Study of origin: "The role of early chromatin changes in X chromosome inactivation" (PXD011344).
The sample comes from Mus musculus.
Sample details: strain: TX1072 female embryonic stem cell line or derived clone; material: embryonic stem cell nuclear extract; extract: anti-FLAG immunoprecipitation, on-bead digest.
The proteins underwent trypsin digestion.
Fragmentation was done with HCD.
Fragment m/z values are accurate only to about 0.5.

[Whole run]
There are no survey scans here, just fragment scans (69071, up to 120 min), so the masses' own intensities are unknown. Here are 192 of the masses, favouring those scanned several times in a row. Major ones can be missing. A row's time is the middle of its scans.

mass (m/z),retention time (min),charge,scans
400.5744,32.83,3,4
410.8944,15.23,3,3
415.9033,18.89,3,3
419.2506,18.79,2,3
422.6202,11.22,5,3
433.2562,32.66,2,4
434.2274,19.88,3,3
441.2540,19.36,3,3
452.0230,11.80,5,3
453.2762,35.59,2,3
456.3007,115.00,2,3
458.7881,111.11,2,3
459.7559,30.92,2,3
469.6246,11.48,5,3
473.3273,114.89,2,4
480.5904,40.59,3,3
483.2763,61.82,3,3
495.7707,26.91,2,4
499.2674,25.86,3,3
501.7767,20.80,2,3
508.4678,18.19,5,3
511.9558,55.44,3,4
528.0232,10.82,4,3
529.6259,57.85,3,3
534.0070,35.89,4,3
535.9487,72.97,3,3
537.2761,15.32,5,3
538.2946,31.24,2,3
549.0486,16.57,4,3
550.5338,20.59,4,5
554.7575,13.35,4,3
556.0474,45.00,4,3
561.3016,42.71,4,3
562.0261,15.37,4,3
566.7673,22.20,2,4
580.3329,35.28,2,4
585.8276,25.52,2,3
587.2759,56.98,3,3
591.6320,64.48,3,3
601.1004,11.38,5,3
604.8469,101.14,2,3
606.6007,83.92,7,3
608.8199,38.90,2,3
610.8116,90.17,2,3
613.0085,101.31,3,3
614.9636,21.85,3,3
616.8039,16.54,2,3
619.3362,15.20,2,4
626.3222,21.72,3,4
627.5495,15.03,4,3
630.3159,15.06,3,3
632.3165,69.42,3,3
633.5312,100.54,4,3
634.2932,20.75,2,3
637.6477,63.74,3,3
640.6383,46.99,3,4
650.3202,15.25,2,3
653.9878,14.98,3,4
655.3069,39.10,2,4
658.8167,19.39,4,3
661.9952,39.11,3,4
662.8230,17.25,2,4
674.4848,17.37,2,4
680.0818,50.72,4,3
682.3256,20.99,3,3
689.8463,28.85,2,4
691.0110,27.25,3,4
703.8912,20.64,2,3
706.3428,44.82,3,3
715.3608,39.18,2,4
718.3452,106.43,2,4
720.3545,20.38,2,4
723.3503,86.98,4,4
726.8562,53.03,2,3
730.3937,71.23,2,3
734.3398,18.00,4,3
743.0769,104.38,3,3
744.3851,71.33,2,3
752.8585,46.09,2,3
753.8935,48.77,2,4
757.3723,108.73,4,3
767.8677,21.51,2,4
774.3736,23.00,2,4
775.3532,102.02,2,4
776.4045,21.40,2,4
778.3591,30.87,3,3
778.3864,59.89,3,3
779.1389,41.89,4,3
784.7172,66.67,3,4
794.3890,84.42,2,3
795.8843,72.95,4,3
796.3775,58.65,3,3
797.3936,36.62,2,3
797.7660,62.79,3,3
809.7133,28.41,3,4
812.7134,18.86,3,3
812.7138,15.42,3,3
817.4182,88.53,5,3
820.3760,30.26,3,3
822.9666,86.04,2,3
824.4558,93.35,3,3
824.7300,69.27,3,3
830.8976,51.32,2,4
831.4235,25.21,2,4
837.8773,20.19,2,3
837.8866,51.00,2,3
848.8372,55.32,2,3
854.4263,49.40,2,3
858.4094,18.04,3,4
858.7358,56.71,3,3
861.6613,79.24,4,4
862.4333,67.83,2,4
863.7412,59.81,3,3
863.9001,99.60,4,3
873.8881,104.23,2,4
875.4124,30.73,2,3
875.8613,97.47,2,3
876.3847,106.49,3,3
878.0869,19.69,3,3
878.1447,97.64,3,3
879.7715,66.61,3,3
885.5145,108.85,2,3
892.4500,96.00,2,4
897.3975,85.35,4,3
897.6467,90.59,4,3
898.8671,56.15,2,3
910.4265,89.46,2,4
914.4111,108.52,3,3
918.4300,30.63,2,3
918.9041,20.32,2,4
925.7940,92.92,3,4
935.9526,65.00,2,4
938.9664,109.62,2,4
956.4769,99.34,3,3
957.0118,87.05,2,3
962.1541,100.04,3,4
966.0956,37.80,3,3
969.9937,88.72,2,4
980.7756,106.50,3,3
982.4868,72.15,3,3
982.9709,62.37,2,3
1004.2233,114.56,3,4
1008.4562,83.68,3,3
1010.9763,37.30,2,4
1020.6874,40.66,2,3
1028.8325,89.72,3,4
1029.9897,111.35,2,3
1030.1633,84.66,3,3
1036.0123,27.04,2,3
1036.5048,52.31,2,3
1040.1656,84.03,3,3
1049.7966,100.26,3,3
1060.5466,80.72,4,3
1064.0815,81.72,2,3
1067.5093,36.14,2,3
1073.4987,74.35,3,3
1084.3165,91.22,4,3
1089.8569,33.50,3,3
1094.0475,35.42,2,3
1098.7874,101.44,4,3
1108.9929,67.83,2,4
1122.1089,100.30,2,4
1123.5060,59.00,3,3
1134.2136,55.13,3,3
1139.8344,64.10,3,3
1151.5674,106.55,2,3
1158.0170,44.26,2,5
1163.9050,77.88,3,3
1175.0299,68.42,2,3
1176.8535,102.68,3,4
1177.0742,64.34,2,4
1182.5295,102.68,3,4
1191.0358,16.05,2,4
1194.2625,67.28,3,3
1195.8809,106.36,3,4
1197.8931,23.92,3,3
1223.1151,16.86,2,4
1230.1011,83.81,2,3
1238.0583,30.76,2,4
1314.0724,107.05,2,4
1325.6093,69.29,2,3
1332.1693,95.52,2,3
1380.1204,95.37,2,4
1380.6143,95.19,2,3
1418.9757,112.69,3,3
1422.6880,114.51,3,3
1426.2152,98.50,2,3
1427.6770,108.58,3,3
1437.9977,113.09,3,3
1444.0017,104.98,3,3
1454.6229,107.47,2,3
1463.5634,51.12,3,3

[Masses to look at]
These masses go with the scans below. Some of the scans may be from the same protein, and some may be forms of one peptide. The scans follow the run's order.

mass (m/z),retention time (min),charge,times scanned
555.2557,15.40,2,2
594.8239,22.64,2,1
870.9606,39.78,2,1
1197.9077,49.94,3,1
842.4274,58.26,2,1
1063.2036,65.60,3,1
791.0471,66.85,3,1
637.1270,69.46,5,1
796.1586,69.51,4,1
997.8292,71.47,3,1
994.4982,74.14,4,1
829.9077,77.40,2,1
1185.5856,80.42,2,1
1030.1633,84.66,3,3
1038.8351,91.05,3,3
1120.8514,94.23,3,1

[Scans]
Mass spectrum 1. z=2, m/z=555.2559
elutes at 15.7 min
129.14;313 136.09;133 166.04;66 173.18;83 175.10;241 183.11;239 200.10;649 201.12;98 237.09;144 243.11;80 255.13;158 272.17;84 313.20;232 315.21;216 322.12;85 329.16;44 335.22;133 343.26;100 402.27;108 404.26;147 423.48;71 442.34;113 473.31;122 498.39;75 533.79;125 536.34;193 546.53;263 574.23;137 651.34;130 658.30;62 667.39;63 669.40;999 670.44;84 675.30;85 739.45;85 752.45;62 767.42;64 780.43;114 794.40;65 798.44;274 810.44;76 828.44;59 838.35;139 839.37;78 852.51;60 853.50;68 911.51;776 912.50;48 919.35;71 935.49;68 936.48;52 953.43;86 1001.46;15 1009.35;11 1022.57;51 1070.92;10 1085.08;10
Annotation: nothing assigned
Proposed sequence: no confident match

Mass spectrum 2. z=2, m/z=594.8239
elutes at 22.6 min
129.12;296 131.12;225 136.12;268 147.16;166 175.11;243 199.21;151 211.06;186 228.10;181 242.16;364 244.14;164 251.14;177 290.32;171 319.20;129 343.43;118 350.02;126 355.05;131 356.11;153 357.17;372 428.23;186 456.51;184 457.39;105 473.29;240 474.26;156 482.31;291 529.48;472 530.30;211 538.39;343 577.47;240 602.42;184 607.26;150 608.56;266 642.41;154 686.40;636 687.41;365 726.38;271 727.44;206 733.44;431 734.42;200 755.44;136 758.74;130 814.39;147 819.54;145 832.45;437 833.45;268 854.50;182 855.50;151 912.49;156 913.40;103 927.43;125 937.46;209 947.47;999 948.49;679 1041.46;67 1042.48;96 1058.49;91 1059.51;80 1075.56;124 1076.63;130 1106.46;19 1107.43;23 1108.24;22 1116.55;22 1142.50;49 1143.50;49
Annotation: y1 +K = 147.16 | y4 +GLR = 473.29 | y5 +E = 602.42 | y6 +M = 733.44 | y7 +V = 832.45 | y8 +D = 947.47 | y9 +Q = 1075.56 | y9++ = 538.39 | b2 +IQ = 242.16 | b3 +D = 357.17 | b9 = 1042.48 | y1-H2O = 129.12 | y9-NH3 = 1058.49 | y9-H2O++ = 529.48 | a4 = 428.23 | y6 M+1 = 734.42 | y7 M+1 = 833.45 | y8 M+1 = 948.49
Proposed sequence: IQDVMEGLRK
Confidence: 0.99

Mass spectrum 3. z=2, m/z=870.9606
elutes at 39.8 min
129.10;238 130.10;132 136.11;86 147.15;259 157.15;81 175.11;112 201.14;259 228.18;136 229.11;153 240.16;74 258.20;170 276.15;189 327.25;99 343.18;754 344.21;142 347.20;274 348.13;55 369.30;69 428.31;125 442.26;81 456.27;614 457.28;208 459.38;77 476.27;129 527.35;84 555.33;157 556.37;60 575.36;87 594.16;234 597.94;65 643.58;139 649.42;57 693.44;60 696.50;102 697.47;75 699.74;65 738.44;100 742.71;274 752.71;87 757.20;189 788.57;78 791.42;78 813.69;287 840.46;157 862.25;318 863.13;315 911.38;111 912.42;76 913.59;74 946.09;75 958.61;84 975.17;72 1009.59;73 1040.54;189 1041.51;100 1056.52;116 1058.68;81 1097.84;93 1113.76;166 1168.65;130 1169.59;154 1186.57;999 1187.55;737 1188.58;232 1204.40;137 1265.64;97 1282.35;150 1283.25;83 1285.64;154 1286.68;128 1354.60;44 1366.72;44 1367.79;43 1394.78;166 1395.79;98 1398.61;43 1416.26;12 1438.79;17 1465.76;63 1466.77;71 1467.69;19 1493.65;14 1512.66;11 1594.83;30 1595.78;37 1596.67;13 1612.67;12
Annotation: y1 +K = 147.15 | y2 +E = 276.15 | y3 +A = 347.20 | y4 +E = 476.27 | y5 +V = 575.36 | y10 = 1186.57 | y11 +V = 1285.64 | y11++ = 643.58 | y13++ +NL = 757.20 | y14++ +I = 813.69 | b2 +DI = 229.11 | b3 +N = 343.18 | b4 +L = 456.27 | b5 +V = 555.33 | b11 = 1265.64 | b12 +E = 1394.78 | b13 +A = 1465.76 | b14 +E = 1594.83 | y1-H2O = 129.10 | y2-H2O = 258.20 | y4-NH3 = 459.38 | y10-H2O = 1168.65 | y10-NH3 = 1169.59 | a2 = 201.14 | a4 = 428.31 | a5 = 527.35 | a9 = 1009.59 | a12 = 1366.72 | parent-H2O++ = 862.25 | b4 M+1 = 457.28 | b5 M+1 = 556.37 | y10 M+1 = 1187.55 | y11 M+1 = 1286.68 | b12 M+1 = 1395.79 | b13 M+1 = 1466.77 | b14 M+1 = 1595.78
Proposed sequence: DINLVPTRQEVEAEK
Confidence: 0.99

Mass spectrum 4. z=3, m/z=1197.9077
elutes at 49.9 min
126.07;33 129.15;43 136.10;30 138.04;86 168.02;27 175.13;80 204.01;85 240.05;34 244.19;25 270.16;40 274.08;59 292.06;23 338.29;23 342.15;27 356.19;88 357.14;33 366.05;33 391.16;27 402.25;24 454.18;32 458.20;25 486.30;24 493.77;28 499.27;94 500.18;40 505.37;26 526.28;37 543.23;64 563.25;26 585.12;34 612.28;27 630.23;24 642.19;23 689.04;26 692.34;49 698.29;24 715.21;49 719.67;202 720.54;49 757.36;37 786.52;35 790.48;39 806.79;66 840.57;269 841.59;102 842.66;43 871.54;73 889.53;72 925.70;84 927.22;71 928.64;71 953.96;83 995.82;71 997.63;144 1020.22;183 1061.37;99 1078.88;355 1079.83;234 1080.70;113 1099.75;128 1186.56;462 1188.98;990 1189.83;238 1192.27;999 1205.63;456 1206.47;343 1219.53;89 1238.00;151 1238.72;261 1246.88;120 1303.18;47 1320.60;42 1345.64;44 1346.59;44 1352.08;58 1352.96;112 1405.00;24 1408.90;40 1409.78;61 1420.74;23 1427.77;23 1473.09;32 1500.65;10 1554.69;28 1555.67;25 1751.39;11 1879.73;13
Annotation: y1 +R = 175.13 | y5 = 543.23 | y10 = 1099.75 | y17++ = 953.96 | y18++ +S = 997.63 | y21++ +WKE = 1219.53 | y23++ +HE = 1352.08 | y24++ +L = 1408.90 | b21++ = 1188.98 | b22++ +D = 1246.88 | y2-H2O = 244.19 | y3-NH3 = 342.15 | y5-NH3 = 526.28 | b5-NH3 = 366.05 | b7-NH3 = 630.23 | b8-H2O = 757.36 | b22-H2O++ or b22-NH3++ = 1238.00 | immonium Y = 136.10
Proposed sequence: NGGGPTYQLHEWKESTSYGRQDGTVWIPSPSR picked at isotope +1
Confidence: 0.70
Alternatives: N[Deamidated]GGGPTYQLHEWKESTSYGRQDGTVWIPSPSR 0.15
A deamidated peptide is hard to tell from a heavier isotope of the unmodified one.

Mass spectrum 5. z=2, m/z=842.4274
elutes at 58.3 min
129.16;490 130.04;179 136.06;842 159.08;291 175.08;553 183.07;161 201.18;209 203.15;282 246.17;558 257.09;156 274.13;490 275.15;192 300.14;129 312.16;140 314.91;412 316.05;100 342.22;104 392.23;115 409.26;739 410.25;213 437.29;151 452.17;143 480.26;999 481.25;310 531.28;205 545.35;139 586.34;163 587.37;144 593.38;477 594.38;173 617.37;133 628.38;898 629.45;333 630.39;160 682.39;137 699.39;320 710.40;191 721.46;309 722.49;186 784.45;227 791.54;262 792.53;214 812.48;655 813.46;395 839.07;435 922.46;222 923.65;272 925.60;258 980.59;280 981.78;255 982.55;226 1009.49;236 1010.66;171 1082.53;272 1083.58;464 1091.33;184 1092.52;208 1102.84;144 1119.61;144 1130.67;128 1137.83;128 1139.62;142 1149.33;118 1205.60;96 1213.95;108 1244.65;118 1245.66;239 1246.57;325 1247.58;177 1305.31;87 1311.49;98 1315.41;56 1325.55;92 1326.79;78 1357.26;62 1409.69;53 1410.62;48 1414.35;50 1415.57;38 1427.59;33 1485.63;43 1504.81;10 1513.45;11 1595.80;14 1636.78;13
Annotation: nothing assigned
Proposed sequence: not identified

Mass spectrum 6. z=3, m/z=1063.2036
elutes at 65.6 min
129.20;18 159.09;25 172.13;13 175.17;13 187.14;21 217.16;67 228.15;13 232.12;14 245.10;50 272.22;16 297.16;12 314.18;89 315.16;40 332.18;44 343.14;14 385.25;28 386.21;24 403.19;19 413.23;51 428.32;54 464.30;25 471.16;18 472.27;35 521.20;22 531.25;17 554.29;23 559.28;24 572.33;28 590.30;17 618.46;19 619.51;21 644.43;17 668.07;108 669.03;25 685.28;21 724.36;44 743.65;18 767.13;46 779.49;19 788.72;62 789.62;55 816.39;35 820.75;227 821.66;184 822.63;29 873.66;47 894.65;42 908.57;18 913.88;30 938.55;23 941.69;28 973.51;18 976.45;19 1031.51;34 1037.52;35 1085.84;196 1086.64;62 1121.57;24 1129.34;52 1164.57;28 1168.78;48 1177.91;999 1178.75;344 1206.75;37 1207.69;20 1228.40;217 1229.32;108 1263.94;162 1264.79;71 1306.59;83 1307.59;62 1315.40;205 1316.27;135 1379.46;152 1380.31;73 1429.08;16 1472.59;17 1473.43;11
Annotation: y3 +RPR = 428.32 | y8++ = 464.30 | y11++ +PVN = 619.51 | y12++ +P = 668.07 | y14++ +PT = 767.13 | y17++ +PAS = 894.65 | y21++ = 1085.84 | y22++ +S = 1129.34 | y23++ +P = 1177.91 | y24++ +T = 1228.40 | y25++ +A = 1263.94 | y26++ +C = 1315.40 | y27++ +Q = 1379.46 | b2 +ML = 245.10 | b3 +S = 332.18 | b5 +VQ = 559.28 | y23-H2O++ = 1168.78 | b3-H2O = 314.18 | b4-H2O = 413.23 | b8-H2O = 816.39 | a2 = 217.16 | y26-H2O++ or y26-NH3++ = 1306.59
Proposed sequence: MLSVQCATPSPPTSPASPTPPVNPLSSDRPR
Confidence: 0.99

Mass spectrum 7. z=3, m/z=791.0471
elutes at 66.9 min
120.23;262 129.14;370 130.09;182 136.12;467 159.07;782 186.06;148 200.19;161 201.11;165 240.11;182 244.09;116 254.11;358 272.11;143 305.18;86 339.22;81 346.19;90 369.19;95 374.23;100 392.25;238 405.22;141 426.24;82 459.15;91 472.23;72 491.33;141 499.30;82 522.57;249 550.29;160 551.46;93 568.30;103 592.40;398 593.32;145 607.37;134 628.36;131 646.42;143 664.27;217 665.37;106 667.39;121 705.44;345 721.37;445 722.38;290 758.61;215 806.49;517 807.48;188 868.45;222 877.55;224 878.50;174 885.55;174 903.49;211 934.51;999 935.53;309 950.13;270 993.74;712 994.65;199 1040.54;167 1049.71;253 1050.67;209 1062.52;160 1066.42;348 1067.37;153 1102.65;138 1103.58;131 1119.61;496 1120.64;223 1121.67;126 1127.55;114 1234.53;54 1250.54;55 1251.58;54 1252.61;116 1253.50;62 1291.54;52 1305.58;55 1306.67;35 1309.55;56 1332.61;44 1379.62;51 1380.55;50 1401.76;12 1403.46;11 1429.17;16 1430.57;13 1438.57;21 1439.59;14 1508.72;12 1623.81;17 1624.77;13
Annotation: y3 +KVK = 374.23 | y10 = 1250.54 | y11 +E = 1379.62 | y12 +E = 1508.72 | y13 +D = 1623.81 | y15++ +FQ = 950.13 | y16++ +S = 993.74 | b2 +AS = 159.07 | b3 +L = 272.11 | b5 +LS = 472.23 | y1-H2O = 129.14 | b3-H2O = 254.11 | a3 = 244.09 | immonium F = 120.23 | y10 M+1 = 1251.58 | y11 M+1 = 1380.55 | y13 M+1 = 1624.77
Proposed sequence: ASLLSFQDEEEENEEVFKVK picked at isotope +1
Confidence: 0.55
Alternatives: ASLLSFQ[Deamidated]DEEEENEEVFKVK 0.30
A deamidated peptide is hard to tell from a heavier isotope of the unmodified one.

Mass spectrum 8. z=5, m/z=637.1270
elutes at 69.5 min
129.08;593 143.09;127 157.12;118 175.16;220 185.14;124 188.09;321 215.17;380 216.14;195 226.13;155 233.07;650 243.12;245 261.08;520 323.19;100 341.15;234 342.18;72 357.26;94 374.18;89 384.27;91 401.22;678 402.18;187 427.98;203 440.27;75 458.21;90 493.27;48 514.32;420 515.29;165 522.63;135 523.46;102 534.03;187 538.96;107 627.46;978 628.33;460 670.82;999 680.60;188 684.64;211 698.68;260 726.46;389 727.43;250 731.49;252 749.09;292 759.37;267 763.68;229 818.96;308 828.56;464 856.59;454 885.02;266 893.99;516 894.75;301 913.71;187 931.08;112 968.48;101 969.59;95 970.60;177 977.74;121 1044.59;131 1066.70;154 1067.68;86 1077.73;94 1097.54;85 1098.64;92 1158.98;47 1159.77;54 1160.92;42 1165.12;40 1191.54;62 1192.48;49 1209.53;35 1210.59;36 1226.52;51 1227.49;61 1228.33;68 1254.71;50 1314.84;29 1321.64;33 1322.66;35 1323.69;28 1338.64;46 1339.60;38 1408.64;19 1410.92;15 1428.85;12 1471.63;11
Annotation: y1 +R = 175.16 | y3 +PE = 401.22 | y4 +I = 514.32 | y5 +L = 627.46 | y6 +V = 726.46 | y7++ +K = 427.98 | y8 +D = 969.59 | y9 +P = 1066.70 | y9++ = 534.03 | y11 +ST = 1254.71 | y12++ +L = 684.64 | y13++ +E = 749.09 | y15++ +SK = 856.59 | y17++ +DI = 970.60 | y18+++ +V = 680.60 | y19++ +D = 1077.73 | y20++ +Y = 1158.98 | y21++ +H = 1227.49 | y21+++ = 818.96 | y23+++ +PQ = 893.99 | b2 +ME = 261.08 | b3 +L = 374.18 | y1-H2O = 157.12 | y3-NH3 = 384.27 | b2-H2O = 243.12 | a2 = 233.07 | y3 M+1 = 402.18 | y4 M+1 = 515.29 | y5 M+1 = 628.33 | y9 M+1 = 1067.68
Proposed sequence: MELEPQHYDVDISKELSTPDKVLIPER
Confidence: 0.99

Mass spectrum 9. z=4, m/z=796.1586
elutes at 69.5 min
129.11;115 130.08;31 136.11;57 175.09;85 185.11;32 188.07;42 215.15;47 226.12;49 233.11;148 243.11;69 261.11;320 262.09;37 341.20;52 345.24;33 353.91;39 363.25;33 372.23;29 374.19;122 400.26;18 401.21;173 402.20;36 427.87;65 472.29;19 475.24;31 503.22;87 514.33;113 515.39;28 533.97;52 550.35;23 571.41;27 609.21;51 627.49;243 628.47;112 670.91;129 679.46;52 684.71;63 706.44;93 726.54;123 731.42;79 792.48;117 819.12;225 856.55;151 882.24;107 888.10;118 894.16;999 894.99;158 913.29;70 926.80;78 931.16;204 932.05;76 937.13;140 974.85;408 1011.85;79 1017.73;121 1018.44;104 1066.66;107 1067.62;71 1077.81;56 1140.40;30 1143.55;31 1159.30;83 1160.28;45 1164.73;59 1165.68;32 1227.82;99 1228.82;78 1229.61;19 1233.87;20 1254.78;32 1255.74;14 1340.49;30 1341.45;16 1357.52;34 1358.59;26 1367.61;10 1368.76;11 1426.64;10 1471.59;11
Same neutral mass as scan 8, in a different charge state and at about the same time. Shared peaks include scan 8's y9++, y11, y15++, y19++, y20++, y21++, y21+++ and y23+++.
Annotation: y1 +R = 175.09 | y3 +PE = 401.21 | y4 +I = 514.33 | y5 +L = 627.49 | y6 +V = 726.54 | y7++ +K = 427.87 | y9 +PD = 1066.66 | y9++ = 533.97 | y11 +ST = 1254.78 | y15++ = 856.55 | y16++ +I = 913.29 | y19++ +DVD = 1077.81 | y20++ +Y = 1159.30 | y21++ +H = 1227.82 | y21+++ = 819.12 | y23+++ +PQ = 894.16 | y24+++ +E = 937.13 | y25+++ +L = 974.85 | y26+++ +E = 1017.73 | b2 +ME = 261.11 | b3 +L = 374.19 | b4 +E = 503.22 | b9 = 1143.55 | b11 +VD = 1357.52 | b11++ = 679.46 | b20++ = 1164.73 | b2-H2O = 243.11 | a2 = 233.11 | a4 = 475.24 | y24-H2O+++ or y24-NH3+++ = 931.16 | immonium Y = 136.11 | y3 M+1 = 402.20 | y4 M+1 = 515.39 | y5 M+1 = 628.47 | y9 M+1 = 1067.62 | y11 M+1 = 1255.74 | b11 M+1 = 1358.59
Proposed sequence: MELEPQHYDVDISKELSTPDKVLIPER
Confidence: 0.99

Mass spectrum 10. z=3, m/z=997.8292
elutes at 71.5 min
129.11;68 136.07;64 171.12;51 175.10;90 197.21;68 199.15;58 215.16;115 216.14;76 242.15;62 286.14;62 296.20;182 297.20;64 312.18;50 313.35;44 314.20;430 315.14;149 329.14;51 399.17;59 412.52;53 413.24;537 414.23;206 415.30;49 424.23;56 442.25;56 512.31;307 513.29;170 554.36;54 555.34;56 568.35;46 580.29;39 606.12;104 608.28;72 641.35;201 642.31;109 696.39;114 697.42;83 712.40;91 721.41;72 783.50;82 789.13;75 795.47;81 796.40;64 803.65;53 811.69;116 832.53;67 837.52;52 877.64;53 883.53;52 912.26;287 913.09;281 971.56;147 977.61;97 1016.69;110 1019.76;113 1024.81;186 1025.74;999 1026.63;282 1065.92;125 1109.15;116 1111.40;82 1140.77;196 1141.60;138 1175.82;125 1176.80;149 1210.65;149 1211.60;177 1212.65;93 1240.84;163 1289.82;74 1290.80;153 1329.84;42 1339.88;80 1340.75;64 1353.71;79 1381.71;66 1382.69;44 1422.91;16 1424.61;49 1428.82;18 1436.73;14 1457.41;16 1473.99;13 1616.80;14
Annotation: y1 +R = 175.10 | y2 +H = 312.18 | y3 +S = 399.17 | y4 +L = 512.31 | y6 +PS = 696.39 | y7 +S = 783.50 | y9 +ST = 971.56 | y12 +PAA = 1210.65 | y12++ = 606.12 | y14 +GN = 1381.71 | y19++ = 912.26 | y21++ +PE = 1024.81 | y24++ +ATE = 1175.82 | y26++ +VE = 1289.82 | b2 +[Carbamyl]-AT = 216.14 | b13 = 1353.71 | b26++ = 1240.84
Proposed sequence: [Carbamyl]-ATVVVEATEPEPSGSIGNPAASTSPSLSHR
Confidence: 0.85

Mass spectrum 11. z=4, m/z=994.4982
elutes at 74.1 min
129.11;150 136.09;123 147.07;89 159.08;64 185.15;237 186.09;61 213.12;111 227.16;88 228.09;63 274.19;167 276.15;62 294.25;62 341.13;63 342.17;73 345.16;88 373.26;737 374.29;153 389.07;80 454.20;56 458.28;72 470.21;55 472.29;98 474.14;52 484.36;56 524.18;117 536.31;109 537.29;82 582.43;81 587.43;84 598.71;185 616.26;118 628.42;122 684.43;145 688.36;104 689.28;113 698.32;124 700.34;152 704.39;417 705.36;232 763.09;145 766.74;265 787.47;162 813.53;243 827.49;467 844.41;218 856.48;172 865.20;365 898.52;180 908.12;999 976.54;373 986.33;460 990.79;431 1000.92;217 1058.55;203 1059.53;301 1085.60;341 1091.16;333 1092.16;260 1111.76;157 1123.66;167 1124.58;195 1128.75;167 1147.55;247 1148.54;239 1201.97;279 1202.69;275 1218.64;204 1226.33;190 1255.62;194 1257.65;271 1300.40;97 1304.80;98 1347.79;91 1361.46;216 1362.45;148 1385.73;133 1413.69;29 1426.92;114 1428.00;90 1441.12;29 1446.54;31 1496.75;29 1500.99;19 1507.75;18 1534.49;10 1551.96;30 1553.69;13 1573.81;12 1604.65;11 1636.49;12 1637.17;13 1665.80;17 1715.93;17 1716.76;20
Annotation: y1 +K = 147.07 | y2 +E = 276.15 | y3 +P = 373.26 | y4 +Y = 536.31 | y6 +PA = 704.39 | y9 +GSQ = 976.54 | y10 +F = 1123.66 | y13 +LEM = 1496.75 | y14++ +E = 813.53 | y22++ = 1226.33 | b2 +LV = 213.12 | b3 +Q = 341.13 | b5 +QL = 582.43 | b8++ +RAE = 470.21 | b10++ +KE = 598.71 | b12++ +SL = 698.32 | b13++ +E = 763.09 | b20++ = 1111.76 | b22+++ +QE = 827.49 | b23+++ +L = 865.20 | b24++ +E = 1361.46 | b24+++ = 908.12 | b25++ +M = 1426.92 | b26+++ +F = 1000.92 | b32+++ = 1201.97 | y1-H2O = 129.11 | a2 = 185.15 | b16++ or y24+++ = 898.52 | immonium Y = 136.09 | y3 M+1 = 374.29 | y6 M+1 = 705.36
Proposed sequence: LVQQLRAEKESLESALMGTHQELEMFGSQPAYPEK
Confidence: 0.99

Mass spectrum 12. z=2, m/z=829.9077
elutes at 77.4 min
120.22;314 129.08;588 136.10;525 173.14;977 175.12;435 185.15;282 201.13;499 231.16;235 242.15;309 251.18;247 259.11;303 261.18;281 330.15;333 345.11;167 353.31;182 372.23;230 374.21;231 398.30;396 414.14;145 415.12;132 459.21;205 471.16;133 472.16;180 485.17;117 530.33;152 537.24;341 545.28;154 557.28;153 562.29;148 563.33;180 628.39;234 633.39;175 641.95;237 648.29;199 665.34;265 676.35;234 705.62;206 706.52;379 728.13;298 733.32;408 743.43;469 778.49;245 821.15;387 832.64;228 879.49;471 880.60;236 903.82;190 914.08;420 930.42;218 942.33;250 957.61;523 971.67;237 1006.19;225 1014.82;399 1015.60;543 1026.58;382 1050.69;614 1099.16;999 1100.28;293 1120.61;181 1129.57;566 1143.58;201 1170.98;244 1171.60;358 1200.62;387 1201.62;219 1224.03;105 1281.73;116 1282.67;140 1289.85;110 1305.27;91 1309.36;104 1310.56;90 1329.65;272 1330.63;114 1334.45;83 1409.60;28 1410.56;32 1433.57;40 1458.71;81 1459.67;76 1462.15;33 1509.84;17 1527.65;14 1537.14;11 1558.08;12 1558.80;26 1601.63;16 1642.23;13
Annotation: y2 +NK = 261.18 | y3 +L = 374.21 | y4 +Y = 537.24 | y5 +Q = 665.34 | y6 +L = 778.49 | y7 +T = 879.49 | y8 +F = 1026.58 | y9 +C = 1129.57 | y10 +A = 1200.62 | y11 +E = 1329.65 | y12 +E = 1458.71 | b2 +SI = 201.13 | b3 +E = 330.15 | b4 +E = 459.21 | b5 +A = 530.33 | b6 +C = 633.39 | y1-H2O = 129.08 | y5-NH3 = 648.29 | a2 = 173.14 | parent-H2O++ = 821.15 | immonium F = 120.22 | immonium Y = 136.10 | y7 M+1 = 880.60 | y10 M+1 = 1201.62 | y11 M+1 = 1330.63 | y12 M+1 = 1459.67
Proposed sequence: SIEEACFTLQYLNK
Confidence: 0.99

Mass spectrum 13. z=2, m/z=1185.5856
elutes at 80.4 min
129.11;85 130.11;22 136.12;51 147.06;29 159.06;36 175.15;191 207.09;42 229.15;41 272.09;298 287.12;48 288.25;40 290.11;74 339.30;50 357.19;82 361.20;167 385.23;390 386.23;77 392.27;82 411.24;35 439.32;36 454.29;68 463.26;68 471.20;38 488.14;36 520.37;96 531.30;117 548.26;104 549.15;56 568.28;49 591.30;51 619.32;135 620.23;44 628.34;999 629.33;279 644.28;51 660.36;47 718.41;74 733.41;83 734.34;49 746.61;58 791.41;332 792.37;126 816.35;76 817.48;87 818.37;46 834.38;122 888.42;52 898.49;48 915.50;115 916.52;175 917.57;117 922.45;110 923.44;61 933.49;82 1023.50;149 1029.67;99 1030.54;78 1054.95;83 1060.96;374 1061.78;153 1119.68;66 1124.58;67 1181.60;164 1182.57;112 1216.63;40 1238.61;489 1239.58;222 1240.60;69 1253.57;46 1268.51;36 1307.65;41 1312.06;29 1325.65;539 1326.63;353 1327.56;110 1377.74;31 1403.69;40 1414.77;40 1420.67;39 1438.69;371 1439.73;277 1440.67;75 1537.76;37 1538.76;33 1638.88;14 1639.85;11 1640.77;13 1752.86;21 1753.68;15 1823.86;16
Annotation: y1 +R = 175.15 | y2 +D = 290.11 | y3 +A = 361.20 | y5 +GI = 531.30 | y6 +P = 628.34 | y7 +Y = 791.41 | y8 +M = 922.45 | y9 +T = 1023.50 | y10 +T = 1124.58 | y11 +G = 1181.60 | y11++ = 591.30 | y12 +G = 1238.61 | y13 +S = 1325.65 | y14 +L = 1438.69 | y15 +V = 1537.76 | y2-H2O = 272.09 | y13-H2O = 1307.65 | y14-H2O = 1420.67 | y16-H2O++ = 817.48 | b7-NH3 = 816.35 | b8-NH3 = 915.50 | immonium Y = 136.12 | y6 M+1 = 629.33 | y7 M+1 = 792.37 | y8 M+1 = 923.44 | y11 M+1 = 1182.57 | y12 M+1 = 1239.58 | y13 M+1 = 1326.63 | y14 M+1 = 1439.73 | y15 M+1 = 1538.76
Proposed sequence: K[Methyl]DLYANNVLSGGTTMYPGIADR
Confidence: 0.85

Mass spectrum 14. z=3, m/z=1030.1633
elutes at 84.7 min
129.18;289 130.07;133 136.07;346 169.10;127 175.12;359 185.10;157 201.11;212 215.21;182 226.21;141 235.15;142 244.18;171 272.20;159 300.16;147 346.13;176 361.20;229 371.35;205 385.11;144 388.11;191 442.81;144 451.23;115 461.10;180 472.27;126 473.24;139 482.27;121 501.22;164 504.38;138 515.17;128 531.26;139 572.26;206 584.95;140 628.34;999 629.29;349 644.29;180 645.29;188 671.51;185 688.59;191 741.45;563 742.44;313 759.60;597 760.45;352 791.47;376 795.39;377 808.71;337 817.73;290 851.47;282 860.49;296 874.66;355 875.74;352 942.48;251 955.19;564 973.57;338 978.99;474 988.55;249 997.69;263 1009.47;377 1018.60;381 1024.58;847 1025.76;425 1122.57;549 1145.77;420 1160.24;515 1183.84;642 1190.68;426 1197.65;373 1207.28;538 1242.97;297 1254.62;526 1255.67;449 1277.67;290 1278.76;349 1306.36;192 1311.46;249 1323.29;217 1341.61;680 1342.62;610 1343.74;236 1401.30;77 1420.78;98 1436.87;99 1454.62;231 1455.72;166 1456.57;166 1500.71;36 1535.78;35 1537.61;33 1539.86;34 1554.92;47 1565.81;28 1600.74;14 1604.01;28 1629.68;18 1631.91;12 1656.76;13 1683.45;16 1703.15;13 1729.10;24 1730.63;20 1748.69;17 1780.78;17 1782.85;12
Compared with scan 13, the neutral mass is about 718.31 Da heavier. The peaks in common include scan 13's y1, y3, y5, y6 and y7.
Annotation: y1 +R = 175.12 | y3 +AD = 361.20 | y5 +GI = 531.26 | y6 +P = 628.34 | y7 +Y = 791.47 | y11 = 1197.65 | y12 +G = 1254.62 | y13 +S = 1341.61 | y13++ = 671.51 | y14 +L = 1454.62 | y17 +NN[Deamidated]V = 1782.85 | y19++ +YA = 1009.47 | b12 = 1420.78 | b13 +N[Deamidated] = 1535.78 | b14++ +V = 817.73 | b15++ +L = 874.66 | y2-H2O = 272.20 | b2-H2O = 201.11 | b8-NH3 = 942.48 | y10-H2O or y21++ = 1122.57 | immonium Y = 136.07 | y6 M+1 = 629.29 | y12 M+1 = 1255.67 | y13 M+1 = 1342.62 | y14 M+1 = 1455.72
Proposed sequence: CDIDIRKDLYANN[Deamidated]VLSGGTTM[Oxidation]YPGIADR
Confidence: 0.65
Alternatives: CDIDIRKDLYAN[Deamidated]NVLSGGTTM[Oxidation]YPGIADR 0.25
The doubt is over which residue is modified.

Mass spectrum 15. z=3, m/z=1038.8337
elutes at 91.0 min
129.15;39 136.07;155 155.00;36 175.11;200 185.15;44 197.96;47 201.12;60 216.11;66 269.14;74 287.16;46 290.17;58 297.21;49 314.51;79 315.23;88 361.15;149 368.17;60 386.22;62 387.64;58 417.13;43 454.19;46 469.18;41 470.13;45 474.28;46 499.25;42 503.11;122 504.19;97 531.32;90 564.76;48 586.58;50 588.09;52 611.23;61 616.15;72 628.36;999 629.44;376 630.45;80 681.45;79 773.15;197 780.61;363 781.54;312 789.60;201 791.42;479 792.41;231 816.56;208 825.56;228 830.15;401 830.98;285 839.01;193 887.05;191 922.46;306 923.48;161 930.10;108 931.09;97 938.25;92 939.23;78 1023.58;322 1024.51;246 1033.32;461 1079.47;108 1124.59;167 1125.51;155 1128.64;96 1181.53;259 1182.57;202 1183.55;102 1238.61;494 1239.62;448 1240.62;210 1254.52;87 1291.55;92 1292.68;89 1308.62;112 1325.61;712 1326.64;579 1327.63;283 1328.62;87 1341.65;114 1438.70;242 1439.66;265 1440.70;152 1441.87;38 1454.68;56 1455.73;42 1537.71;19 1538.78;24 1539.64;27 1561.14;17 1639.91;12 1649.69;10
Annotation: nothing assigned
Proposed sequence: unassigned

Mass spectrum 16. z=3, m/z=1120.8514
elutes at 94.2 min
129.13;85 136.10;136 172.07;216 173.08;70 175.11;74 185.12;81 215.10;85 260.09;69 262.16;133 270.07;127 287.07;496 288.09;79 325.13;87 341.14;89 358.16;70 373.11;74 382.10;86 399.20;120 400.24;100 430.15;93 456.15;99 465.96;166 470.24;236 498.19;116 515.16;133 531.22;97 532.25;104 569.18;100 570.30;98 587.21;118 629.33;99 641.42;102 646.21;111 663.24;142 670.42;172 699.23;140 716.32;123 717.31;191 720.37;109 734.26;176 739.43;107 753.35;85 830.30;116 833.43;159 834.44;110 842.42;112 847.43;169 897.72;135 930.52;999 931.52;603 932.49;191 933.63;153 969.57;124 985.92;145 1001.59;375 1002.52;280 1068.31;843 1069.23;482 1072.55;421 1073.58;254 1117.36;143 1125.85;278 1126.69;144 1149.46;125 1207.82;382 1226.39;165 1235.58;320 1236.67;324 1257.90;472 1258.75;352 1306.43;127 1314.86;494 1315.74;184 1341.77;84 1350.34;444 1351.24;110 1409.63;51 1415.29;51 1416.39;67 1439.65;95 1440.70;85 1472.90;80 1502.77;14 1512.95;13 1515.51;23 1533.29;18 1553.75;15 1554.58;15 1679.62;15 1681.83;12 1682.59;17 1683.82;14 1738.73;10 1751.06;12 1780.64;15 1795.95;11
Annotation: y1 +R = 175.11 | y2 +S = 262.16 | y3 +H = 399.20 | y4 +A = 470.24 | y6 +SI = 670.42 | y7 +Y = 833.43 | y8 +P = 930.52 | y8++ = 465.96 | y9 +A = 1001.59 | y10 +A = 1072.55 | y11 +Y = 1235.58 | y13 +GF = 1439.65 | y13++ = 720.37 | y14 +N = 1553.75 | y15 +Q = 1681.83 | y20++ = 1068.31 | y21++ +D = 1125.85 | y23++ +TY = 1257.90 | y26++ +MAL = 1415.29 | b2 +NG = 172.07 | b3 +D = 287.07 | b6 +MGG = 532.25 | b7 +M = 663.24 | b8 +A = 734.26 | b9 +L = 847.43 | b12 +TYD = 1226.39 | y3-NH3 = 382.10 | b3-NH3 = 270.07 | b6-NH3 = 515.16 | b7-NH3 = 646.21 | b8-H2O = 716.32 | b8-NH3 = 717.31 | b9-NH3 = 830.30 | b13-NH3 = 1306.43 | immonium Y = 136.10 | y7 M+1 = 834.44 | y8 M+1 = 931.52 | y9 M+1 = 1002.52 | y10 M+1 = 1073.58 | y13 M+1 = 1440.70 | y14 M+1 = 1554.58
Proposed sequence: NGDMGGMALTYDPTAALQNGFYAAPYSIAHSR
Confidence: 0.99

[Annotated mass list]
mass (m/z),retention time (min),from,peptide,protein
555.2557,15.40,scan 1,no label,-
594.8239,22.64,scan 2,IQDVMEGLRK,Plekha6
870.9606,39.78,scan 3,DINLVPTRQEVEAEK,Plekha6
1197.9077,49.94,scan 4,NGGGPTYQLHEWKESTSYGRQDGTVWIPSPSR picked at isotope +1 (uncertain),Plekha6
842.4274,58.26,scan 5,no label,-
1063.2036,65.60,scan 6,MLSVQCATPSPPTSPASPTPPVNPLSSDRPR,Plekha6
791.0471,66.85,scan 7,ASLLSFQDEEEENEEVFKVK picked at isotope +1 (uncertain),Paxbp1
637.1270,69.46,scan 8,MELEPQHYDVDISKELSTPDKVLIPER,Plekha6
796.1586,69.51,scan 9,MELEPQHYDVDISKELSTPDKVLIPER,Plekha6
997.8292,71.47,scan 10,[Carbamyl]-ATVVVEATEPEPSGSIGNPAASTSPSLSHR,Map1b
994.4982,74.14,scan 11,LVQQLRAEKESLESALMGTHQELEMFGSQPAYPEK,Plekha6
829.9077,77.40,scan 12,SIEEACFTLQYLNK,Map1b
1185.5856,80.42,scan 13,K[Methyl]DLYANNVLSGGTTMYPGIADR,Actc1 (or a close relative)
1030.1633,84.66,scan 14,CDIDIRKDLYANN[Deamidated]VLSGGTTM[Oxidation]YPGIADR (site uncertain),Actc1 (or a close relative)
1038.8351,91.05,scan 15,no label,-
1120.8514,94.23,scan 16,NGDMGGMALTYDPTAALQNGFYAAPYSIAHSR,Rbms2

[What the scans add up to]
- Scans 2, 3, 4, 6, 8, 9 and 11: 6 peptides of Pleckstrin homology domain-containing family A member 6 (Plekha6, Q7TQG1). These scans cover residues 398-429, 624-658, 729-738, 871-885, 1028-1054 and 1133-1163 of its 1173 residues.
- Scans 10 and 12: 2 peptides of Microtubule-associated protein 1B (Map1b, P14873). These scans cover residues 2-31 and 377-390 of its 2464 residues.
- Scans 13 and 14: 2 peptides of Actin, alpha cardiac muscle 1 (Actc1, P68033). These scans cover residues 287-314 of its 377 residues. Each could also come from a close relative.